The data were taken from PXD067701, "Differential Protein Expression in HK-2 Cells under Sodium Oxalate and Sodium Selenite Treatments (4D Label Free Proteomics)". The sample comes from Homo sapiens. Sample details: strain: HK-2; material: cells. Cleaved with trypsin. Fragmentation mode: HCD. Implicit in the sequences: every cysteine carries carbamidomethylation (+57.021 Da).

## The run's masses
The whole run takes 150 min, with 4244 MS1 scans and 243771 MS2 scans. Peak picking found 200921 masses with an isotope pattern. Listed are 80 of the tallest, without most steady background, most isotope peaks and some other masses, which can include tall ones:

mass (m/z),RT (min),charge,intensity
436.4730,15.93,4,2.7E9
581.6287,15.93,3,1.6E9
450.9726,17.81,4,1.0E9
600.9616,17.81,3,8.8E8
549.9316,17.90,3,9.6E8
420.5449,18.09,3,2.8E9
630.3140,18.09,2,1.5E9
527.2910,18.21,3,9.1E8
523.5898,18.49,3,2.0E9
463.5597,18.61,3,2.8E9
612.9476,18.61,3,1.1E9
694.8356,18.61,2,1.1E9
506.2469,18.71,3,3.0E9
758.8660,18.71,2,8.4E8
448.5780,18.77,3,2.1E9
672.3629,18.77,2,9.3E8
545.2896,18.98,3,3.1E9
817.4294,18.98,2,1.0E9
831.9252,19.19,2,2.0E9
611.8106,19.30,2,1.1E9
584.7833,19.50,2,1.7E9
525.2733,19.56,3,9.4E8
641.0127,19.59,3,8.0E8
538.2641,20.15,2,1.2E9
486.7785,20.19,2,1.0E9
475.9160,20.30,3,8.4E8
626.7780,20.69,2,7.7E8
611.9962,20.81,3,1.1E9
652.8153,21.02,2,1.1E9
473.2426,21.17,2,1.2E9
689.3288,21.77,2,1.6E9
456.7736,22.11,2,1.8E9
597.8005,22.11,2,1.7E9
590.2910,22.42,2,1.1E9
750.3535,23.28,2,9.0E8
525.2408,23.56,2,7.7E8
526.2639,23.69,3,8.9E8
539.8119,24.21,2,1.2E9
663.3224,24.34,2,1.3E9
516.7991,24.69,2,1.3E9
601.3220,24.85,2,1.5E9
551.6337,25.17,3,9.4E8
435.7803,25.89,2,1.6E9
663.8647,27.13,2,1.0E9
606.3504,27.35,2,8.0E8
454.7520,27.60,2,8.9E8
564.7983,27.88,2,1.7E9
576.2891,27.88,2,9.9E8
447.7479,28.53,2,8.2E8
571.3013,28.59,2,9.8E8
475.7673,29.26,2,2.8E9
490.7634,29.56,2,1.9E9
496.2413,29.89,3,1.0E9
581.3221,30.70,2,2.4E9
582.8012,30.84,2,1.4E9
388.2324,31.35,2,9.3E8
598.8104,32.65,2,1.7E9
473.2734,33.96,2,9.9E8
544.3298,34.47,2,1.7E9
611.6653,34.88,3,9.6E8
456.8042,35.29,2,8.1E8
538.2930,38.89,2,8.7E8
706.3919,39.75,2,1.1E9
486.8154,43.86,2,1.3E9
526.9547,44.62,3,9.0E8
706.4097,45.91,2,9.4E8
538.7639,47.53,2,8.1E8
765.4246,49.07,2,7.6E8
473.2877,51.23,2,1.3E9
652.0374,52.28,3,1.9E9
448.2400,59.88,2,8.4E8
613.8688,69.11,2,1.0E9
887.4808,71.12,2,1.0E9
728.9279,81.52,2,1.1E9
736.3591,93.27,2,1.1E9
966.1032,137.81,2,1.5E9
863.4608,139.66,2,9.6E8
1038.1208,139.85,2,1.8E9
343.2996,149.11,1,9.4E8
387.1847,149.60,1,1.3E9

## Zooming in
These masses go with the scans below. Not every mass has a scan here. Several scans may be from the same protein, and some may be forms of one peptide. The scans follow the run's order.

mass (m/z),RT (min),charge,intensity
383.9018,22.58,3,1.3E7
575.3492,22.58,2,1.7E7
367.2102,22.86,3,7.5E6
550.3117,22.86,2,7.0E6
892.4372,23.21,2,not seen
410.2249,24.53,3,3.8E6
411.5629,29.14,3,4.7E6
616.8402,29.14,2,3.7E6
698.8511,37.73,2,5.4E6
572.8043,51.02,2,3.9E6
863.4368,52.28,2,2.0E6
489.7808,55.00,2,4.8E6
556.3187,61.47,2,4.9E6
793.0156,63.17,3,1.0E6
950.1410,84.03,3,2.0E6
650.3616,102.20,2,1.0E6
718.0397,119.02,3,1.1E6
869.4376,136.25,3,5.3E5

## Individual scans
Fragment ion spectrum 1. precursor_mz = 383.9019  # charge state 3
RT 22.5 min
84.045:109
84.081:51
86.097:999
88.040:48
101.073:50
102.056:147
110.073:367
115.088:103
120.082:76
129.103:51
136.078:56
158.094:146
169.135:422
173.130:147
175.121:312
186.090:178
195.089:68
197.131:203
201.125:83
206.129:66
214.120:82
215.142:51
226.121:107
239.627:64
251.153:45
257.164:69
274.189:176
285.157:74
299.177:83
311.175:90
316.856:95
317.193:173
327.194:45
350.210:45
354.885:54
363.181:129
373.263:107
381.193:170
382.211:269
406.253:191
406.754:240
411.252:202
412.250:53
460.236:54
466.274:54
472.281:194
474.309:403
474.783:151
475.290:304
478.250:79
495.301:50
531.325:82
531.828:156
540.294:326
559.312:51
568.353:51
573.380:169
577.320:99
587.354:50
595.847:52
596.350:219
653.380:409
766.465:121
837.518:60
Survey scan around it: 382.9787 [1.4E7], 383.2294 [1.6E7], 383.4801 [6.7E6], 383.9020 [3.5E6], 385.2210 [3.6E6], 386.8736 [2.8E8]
Assigned peaks: 474.309 (y4); 110.073 (imm H); 175.121 (y1); 274.189 (y2); 381.193 (b4); 573.380 (y5); 158.094 (y1-NH3); 363.181 (b4-H2O); 373.263 (y3); 577.320 (b6); 478.250 (b5); 257.164 (y2-NH3); 195.089 (b2); 239.627 (b5^2+); 460.236 (b5-H2O); 559.312 (b6-H2O)
Peptide candidates: {"GHSVPVVTVVR": "99%"}

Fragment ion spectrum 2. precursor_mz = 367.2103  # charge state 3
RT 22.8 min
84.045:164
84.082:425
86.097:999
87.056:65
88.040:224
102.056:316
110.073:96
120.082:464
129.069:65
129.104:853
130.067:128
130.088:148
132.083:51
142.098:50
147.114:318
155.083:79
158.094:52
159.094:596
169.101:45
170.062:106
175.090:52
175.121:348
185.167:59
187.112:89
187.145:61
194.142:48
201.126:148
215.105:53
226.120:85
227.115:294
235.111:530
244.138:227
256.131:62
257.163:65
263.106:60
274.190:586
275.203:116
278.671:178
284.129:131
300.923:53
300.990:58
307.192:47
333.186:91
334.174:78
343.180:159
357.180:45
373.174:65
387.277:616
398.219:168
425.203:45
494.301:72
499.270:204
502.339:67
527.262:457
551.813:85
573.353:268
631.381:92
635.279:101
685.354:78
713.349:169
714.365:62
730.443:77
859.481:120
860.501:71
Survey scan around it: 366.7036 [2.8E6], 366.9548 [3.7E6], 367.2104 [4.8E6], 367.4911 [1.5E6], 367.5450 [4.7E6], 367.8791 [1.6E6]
Assigned peaks: 86.097 (imm L/I); 387.277 (y3); 159.094 (imm W); 274.190 (y2); 527.262 (b5); 175.121 (y1); 102.056 (imm E); 227.115 (b2-NH3); 573.353 (y4); 244.138 (b2); 499.270 (a5); 278.671 (y4-NH3^2+); 713.349 (b6); 398.219 (b4); 84.045 (imm E-H2O); 284.129 (internal PGE); 155.083 (internal PG); 257.163 (y2-NH3); 158.094 (y1-NH3); 194.142 (y3^2+); 357.180 (b6^2+)
Peptide candidates: {"SRPGEWLVR": "99%"}

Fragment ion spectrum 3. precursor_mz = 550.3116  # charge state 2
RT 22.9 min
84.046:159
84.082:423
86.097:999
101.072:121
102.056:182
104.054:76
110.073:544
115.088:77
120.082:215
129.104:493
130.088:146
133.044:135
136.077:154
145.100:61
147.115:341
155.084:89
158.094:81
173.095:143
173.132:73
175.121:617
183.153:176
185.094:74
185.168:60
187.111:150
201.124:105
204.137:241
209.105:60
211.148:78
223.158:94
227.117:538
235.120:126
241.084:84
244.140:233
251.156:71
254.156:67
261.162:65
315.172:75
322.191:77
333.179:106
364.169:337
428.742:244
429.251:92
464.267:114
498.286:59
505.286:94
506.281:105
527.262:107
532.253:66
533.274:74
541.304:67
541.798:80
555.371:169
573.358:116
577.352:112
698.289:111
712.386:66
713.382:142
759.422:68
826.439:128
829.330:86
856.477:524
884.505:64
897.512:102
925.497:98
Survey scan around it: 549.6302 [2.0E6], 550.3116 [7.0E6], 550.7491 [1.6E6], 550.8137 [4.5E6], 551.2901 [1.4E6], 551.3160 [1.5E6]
The same neutral mass as scan 2, at another charge and at about the same time. Recurring here: that scan's b2, b5, y1 and y4.
Assigned peaks: 86.097 (imm L/I); 175.121 (y1); 227.117 (b2-NH3); 856.477 (y7); 428.742 (y7^2+); 244.140 (b2); 102.056 (imm E); 84.046 (imm E-H2O); 573.358 (y4); 527.262 (b5); 925.497 (b8); 158.094 (y1-NH3); 541.798 (precursor-NH3^2+); 759.422 (y6); 541.304 (precursor-H2O^2+)
Peptide candidates: {"SRPGEWLVR": "95%"}

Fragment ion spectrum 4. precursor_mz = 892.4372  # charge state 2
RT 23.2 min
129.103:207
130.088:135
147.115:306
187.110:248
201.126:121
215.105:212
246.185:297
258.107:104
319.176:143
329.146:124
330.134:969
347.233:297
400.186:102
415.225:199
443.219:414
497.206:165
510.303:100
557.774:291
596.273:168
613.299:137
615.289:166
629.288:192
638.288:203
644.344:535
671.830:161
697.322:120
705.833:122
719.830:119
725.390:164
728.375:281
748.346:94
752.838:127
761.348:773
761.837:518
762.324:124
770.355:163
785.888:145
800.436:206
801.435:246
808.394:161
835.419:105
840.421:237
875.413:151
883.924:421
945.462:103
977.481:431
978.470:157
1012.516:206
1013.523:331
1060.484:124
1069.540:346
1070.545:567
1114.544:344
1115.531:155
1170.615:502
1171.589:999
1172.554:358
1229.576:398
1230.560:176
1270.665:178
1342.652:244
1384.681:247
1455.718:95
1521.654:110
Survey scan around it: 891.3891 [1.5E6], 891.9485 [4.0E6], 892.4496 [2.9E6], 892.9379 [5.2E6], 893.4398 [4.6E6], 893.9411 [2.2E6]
Assigned peaks: none
Peptide candidates: no confident match

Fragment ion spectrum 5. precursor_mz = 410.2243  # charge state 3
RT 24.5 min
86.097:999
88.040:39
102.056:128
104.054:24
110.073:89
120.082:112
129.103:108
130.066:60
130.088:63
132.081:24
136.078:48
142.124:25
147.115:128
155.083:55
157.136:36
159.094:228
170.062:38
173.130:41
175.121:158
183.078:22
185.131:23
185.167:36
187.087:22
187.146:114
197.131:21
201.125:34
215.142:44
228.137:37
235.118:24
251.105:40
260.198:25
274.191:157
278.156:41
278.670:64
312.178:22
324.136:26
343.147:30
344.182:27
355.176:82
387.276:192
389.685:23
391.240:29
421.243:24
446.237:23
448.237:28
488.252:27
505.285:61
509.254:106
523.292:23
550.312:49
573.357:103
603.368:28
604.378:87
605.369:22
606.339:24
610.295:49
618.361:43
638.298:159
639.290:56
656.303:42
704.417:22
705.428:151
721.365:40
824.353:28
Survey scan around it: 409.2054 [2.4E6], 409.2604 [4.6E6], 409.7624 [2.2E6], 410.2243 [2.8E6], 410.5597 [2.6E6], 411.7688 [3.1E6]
Against scan 2, this peptide measures about 129.04 Da heavier. Recurring here: that scan's y1, y2, y3 and y4. Moved by the same mass: that scan's b5 to 656.303 (b6 here).
Assigned peaks: 86.097 (imm L/I); 159.094 (imm W); 387.276 (y3); 638.298 (b6-H2O); 175.121 (y1); 274.191 (y2); 102.056 (a1); 509.254 (b5-H2O); 573.357 (y4); 355.176 (b3-H2O); 278.670 (y4-NH3^2+); 155.083 (internal PG); 550.312 (y9^2+); 656.303 (b6)
Peptide candidates: {"ESRPGEWLVR": "99%"}

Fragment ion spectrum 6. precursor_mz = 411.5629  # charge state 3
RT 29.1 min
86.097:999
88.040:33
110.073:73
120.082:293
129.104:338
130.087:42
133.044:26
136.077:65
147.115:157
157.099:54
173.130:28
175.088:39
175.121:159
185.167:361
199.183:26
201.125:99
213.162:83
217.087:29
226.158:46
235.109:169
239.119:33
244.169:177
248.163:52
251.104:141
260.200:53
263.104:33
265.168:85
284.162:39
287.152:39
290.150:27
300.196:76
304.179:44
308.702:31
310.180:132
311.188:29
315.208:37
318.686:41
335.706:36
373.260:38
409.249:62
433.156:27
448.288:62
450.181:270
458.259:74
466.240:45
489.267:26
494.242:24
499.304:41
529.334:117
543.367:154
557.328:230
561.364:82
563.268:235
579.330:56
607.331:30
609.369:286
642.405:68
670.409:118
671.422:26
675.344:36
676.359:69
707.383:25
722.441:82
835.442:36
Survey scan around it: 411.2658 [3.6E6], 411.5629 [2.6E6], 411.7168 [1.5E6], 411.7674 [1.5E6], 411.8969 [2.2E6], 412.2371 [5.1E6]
Assigned peaks: 86.097 (imm L/I); 120.082 (imm F); 450.181 (y3); 563.268 (y4); 557.328 (b5); 175.121 (y1); 670.409 (b6); 458.259 (b4); 676.359 (y5); 304.179 (b2); 287.152 (b2-NH3); 335.706 (b6^2+); 88.040 (imm D); 311.188 (internal RPG); 290.150 (y2); 433.156 (y3-NH3); 133.044 (imm C(cam))
Peptide candidates: {"FRPGVLLCDR": "99%"}

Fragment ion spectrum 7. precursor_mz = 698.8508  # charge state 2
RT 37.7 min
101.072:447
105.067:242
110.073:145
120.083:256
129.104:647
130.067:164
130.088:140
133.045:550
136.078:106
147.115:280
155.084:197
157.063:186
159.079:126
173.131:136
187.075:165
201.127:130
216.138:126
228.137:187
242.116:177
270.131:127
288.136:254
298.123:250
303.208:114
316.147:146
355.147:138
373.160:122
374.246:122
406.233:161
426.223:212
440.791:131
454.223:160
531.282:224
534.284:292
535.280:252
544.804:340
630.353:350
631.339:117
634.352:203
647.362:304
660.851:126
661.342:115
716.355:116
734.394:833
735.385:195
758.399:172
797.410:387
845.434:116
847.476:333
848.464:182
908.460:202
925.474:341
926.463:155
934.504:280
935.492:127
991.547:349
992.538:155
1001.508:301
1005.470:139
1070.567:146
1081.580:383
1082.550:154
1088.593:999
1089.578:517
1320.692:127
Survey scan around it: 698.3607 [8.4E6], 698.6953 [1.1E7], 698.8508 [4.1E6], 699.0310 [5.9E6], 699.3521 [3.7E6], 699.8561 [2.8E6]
Assigned peaks: 129.104 (y1-H2O); 101.072 (imm Q); 797.410 (y7); 1081.580 (y10); 925.474 (y8); 147.115 (y1); 288.136 (a2); 535.280 (y5); 298.123 (b2-H2O); 634.352 (y6); 908.460 (y8-NH3); 406.233 (y4); 454.223 (b4-H2O); 130.088 (y1-NH3); 355.147 (b3-H2O); 201.127 (y2-NH3); 373.160 (b3); 136.078 (imm Y)
Peptide candidates: {"EWGVQYVETSAK": "99%"}

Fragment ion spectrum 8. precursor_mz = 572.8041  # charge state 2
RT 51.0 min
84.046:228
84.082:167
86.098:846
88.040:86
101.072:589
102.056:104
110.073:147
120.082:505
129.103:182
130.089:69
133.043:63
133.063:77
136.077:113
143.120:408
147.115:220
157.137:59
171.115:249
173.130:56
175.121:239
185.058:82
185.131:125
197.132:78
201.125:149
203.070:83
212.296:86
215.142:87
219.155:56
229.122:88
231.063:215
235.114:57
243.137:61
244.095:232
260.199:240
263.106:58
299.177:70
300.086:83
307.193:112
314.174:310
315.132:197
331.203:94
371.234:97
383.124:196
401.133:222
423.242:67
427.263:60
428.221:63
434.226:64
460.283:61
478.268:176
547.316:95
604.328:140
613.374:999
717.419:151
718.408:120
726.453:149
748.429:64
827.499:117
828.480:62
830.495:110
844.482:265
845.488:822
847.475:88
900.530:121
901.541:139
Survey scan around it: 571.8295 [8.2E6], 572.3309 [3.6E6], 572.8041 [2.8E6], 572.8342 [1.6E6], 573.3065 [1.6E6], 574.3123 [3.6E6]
Assigned peaks: 613.374 (y5); 86.098 (imm L/I); 175.121 (y1); 401.133 (b4-H2O); 231.063 (b2); 726.453 (y6); 827.499 (y7); 307.193 (y5^2+); 88.040 (a1); 203.070 (a2); 300.086 (b3-H2O)
Peptide candidates: {"DDSTLPLIDR": "99%"}

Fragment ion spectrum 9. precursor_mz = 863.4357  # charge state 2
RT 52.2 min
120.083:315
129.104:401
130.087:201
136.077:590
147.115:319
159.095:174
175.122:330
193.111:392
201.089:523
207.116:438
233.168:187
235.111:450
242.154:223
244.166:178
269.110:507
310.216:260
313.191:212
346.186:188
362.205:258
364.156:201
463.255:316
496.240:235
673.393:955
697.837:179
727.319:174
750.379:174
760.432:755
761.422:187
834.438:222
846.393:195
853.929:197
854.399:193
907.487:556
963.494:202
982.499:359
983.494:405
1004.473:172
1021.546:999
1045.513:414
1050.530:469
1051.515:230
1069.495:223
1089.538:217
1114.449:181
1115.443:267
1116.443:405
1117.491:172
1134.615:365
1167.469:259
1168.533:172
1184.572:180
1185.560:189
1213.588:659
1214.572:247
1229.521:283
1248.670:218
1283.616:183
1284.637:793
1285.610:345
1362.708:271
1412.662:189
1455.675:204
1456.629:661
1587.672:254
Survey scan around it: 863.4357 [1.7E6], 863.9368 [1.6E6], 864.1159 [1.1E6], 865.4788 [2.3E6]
Assigned peaks: 1284.637 (y12); 1213.588 (y11); 136.077 (imm Y); 201.089 (b2); 1050.530 (y10); 129.104 (y1-H2O); 147.115 (y1); 496.240 (b5-NH3); 834.438 (y8); 313.191 (internal AIQ); 963.494 (y9); 130.087 (y1-NH3); 1412.662 (y13); 697.837 (y13-H2O^2+); 244.166 (y2)
Peptide candidates: {"EAIQAYSESLMTSAPK": "99%"}

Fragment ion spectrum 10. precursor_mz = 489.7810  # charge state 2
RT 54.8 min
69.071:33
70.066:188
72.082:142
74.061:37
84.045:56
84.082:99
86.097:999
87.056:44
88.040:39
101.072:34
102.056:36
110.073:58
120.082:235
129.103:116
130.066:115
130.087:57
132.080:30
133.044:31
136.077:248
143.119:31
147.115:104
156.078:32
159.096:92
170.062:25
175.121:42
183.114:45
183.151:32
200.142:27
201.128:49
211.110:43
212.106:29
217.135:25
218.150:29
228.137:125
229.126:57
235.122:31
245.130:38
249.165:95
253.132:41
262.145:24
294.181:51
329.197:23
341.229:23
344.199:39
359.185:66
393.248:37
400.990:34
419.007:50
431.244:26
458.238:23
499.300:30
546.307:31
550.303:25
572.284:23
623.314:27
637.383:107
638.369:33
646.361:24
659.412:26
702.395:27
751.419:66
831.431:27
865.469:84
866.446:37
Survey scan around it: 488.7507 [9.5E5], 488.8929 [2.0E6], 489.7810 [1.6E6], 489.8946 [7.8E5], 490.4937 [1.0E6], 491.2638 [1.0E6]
Assigned peaks: 86.097 (imm L/I); 120.082 (imm F); 70.066 (imm P); 72.082 (imm V); 228.137 (b2); 129.103 (y1-H2O); 637.383 (y5); 147.115 (y1); 84.082 (imm K-NH3); 865.469 (y7); 751.419 (y6); 130.087 (y1-NH3); 294.181 (y2); 87.056 (imm N); 211.110 (b2-NH3); 344.199 (internal PFV); 245.130 (internal PF); 393.248 (y3); 212.106 (internal NP); 200.142 (a2); 217.135 (internal PF-CO); 262.145 (y4-NH3^2+)
Peptide candidates: {"INNPFVFK": "99%"}

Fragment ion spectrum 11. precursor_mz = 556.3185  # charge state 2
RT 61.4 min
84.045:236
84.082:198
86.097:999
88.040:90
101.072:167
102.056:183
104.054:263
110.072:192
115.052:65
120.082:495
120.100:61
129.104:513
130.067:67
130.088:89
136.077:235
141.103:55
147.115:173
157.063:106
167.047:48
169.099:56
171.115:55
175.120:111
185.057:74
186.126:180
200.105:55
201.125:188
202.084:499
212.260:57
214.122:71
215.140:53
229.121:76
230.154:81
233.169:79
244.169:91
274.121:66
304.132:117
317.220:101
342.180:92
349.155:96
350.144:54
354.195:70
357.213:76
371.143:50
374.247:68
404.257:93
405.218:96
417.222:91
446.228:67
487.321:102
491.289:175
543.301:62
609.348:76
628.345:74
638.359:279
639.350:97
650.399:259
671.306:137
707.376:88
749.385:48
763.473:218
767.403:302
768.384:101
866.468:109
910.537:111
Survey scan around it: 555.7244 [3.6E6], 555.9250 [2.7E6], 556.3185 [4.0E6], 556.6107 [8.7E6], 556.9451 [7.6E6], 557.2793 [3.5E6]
Assigned peaks: 86.097 (imm L/I); 129.104 (y1-H2O); 202.084 (b2); 120.082 (imm F); 650.399 (y5); 84.045 (imm Q-NH3); 136.077 (imm Y); 763.473 (y6); 84.082 (imm K-NH3); 147.115 (y1); 101.072 (imm Q); 910.537 (y7); 866.468 (b7); 487.321 (y4); 349.155 (b3); 405.218 (internal YLQ); 244.169 (y4^2+); 130.088 (y1-NH3); 357.213 (y3-NH3); 185.057 (b2-NH3); 374.247 (y3)
Peptide candidates: {"SNFLYLQVK": "99%"}

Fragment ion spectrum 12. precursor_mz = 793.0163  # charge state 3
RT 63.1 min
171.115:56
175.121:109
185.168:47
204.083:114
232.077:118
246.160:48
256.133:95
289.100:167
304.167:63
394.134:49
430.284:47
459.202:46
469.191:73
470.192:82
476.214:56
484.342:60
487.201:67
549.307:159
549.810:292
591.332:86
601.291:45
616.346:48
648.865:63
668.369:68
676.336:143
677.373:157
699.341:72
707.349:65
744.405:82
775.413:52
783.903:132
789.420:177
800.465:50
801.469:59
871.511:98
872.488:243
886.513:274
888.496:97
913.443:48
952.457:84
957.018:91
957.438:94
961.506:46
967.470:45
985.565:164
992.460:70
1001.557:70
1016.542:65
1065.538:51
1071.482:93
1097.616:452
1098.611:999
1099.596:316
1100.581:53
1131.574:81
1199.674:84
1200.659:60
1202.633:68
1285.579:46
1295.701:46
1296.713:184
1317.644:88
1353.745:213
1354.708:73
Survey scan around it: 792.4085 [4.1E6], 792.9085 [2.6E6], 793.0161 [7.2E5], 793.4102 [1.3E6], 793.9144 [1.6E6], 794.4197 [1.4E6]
Assigned peaks: 175.121 (y1); 1071.482 (y9); 992.460 (y18^2+); 707.349 (y6); 394.134 (b3); 1285.579 (y11)
Peptide candidates: {"DDYASAFQGHDVGFCCLGTTR": "75%", "something unlisted": "25%"}

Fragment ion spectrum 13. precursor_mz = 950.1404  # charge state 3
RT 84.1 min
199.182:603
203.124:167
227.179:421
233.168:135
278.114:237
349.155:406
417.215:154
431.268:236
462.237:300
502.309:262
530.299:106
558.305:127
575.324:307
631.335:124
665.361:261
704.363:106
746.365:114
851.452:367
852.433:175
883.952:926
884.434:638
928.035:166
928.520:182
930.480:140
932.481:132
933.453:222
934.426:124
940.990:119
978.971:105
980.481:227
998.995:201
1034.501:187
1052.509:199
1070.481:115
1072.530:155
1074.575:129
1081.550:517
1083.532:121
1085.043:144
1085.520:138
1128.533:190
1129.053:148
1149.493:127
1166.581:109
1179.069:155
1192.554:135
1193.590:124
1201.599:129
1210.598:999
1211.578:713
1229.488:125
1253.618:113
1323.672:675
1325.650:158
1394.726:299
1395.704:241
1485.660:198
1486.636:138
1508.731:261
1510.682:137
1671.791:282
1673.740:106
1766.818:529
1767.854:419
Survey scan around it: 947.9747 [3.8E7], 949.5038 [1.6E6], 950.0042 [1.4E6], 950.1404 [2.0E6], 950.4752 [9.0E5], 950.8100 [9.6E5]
Assigned peaks: 1766.818 (y16); 933.453 (y17^2+); 998.995 (y18^2+); 1128.533 (y21^2+); 1034.501 (y19^2+); 1179.069 (y22^2+); 1085.043 (y20^2+); 930.480 (y8); 1510.682 (b15); 1201.599 (y11); 631.335 (y5); 746.365 (y6)
Peptide candidates: {"VSASFTSTAMVPETTHEAAAIDEDVLR": "90%"}

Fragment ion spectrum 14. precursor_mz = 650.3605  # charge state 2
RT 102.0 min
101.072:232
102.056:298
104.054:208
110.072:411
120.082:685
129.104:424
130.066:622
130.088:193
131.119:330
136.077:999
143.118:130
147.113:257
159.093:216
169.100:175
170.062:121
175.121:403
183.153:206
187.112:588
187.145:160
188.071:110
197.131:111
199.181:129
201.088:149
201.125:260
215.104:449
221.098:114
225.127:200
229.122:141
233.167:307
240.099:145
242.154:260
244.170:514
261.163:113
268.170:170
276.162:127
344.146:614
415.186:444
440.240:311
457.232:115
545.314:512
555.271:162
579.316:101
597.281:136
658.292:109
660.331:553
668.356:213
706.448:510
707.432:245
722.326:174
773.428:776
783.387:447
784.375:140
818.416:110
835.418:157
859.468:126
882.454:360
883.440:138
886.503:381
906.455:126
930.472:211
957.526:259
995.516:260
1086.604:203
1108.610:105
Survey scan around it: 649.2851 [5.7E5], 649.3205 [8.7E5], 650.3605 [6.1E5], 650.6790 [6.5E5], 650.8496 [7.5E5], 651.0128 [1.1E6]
Assigned peaks: none
Peptide candidates: none found

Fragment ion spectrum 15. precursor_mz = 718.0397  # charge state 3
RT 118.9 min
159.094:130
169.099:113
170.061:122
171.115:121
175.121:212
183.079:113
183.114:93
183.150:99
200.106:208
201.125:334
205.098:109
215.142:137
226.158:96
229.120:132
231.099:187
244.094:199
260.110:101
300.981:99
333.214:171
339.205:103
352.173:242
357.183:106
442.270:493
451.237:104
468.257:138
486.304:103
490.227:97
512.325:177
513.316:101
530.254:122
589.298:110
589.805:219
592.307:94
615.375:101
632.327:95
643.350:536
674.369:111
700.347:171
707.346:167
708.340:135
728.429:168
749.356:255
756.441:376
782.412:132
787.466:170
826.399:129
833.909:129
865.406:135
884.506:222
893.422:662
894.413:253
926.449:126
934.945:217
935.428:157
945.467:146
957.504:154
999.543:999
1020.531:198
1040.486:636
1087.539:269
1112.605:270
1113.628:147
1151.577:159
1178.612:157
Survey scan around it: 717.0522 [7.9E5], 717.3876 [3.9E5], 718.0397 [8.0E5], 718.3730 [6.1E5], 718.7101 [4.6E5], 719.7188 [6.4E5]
Assigned peaks: 999.543 (b8); 1040.486 (y9); 643.350 (b5); 756.441 (b6); 1112.605 (b9); 884.506 (b7); 512.325 (b4); 333.214 (y3); 707.346 (y6); 592.307 (y5)
Peptide candidates: {"RLEIMLQDIFGEDCVSVK": "99%"}

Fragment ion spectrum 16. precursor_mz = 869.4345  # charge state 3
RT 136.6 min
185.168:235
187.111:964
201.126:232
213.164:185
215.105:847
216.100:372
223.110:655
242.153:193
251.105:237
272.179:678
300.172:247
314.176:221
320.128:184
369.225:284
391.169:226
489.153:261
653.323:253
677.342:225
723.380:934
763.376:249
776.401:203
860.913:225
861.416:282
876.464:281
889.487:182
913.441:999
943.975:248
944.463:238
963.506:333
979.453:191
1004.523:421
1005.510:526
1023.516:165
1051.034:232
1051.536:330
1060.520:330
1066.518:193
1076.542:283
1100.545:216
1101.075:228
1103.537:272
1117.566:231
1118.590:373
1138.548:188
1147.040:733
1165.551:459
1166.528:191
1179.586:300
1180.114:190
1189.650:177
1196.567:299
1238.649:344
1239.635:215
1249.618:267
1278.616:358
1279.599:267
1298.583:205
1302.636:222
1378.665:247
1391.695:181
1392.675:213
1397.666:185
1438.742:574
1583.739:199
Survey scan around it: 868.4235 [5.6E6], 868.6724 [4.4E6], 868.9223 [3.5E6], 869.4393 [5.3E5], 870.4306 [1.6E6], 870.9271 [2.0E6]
Assigned peaks: 913.441 (y7); 187.111 (a2); 215.105 (b2); 1147.040 (y19^2+); 1005.510 (b10-H2O); 1196.567 (y20^2+); 861.416 (y13^2+ isotope); 1103.537 (y18^2+); 653.323 (y5); 860.913 (y13^2+); 314.176 (b3); 1298.583 (y10); 1583.739 (y12); 1066.518 (y17-NH3^2+); 1138.548 (y19-NH3^2+); 1397.666 (y11); 1391.695 (b13-H2O); 1023.516 (b10)
Peptide candidates: {"DVVSGSEVLHWVTHFPYPMYSR": "90%"}

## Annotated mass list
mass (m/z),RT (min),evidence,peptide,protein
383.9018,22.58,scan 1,GHSVPVVTVVR,HTATIP2
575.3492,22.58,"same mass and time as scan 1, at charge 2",GHSVPVVTVVR,HTATIP2
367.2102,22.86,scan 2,SRPGEWLVR,HTATIP2
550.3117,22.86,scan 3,SRPGEWLVR,HTATIP2
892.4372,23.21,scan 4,unassigned,-
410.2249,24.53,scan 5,ESRPGEWLVR,HTATIP2
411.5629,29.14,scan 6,FRPGVLLCDR,HTATIP2
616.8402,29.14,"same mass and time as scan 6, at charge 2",FRPGVLLCDR,HTATIP2
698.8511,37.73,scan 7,EWGVQYVETSAK,RALB
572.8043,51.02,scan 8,DDSTLPLIDR,CTNND1
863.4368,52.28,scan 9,EAIQAYSESLMTSAPK,SCARB1 (or a close relative)
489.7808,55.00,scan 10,INNPFVFK,CPSF3
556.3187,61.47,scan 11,SNFLYLQVK,HTATIP2
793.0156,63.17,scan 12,DDYASAFQGHDVGFCCLGTTR (uncertain),"HTATIP2, if the peptide is right"
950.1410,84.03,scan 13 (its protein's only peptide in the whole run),VSASFTSTAMVPETTHEAAAIDEDVLR,PPIL2 (rests on one peptide)
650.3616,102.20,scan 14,unassigned,-
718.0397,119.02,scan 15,RLEIMLQDIFGEDCVSVK,CPSF3
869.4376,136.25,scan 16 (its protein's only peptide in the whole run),DVVSGSEVLHWVTHFPYPMYSR,STARD7 (rests on one peptide)

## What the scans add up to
- Scans 1, 2, 3, 5, 6 and 11: 5 peptides of Protein HTATIP2 (HTATIP2, Q9BUP3). These scans cover residues 139-147, 165-174, 176-185 and 198-208 of its 242 residues. Scan 12 may belong here too.
- Scans 10 and 15: 2 peptides of Cleavage and polyadenylation specificity factor subunit 3 (CPSF3, Q9UKF6). These scans cover residues 299-306 and 613-630 of its 684 residues.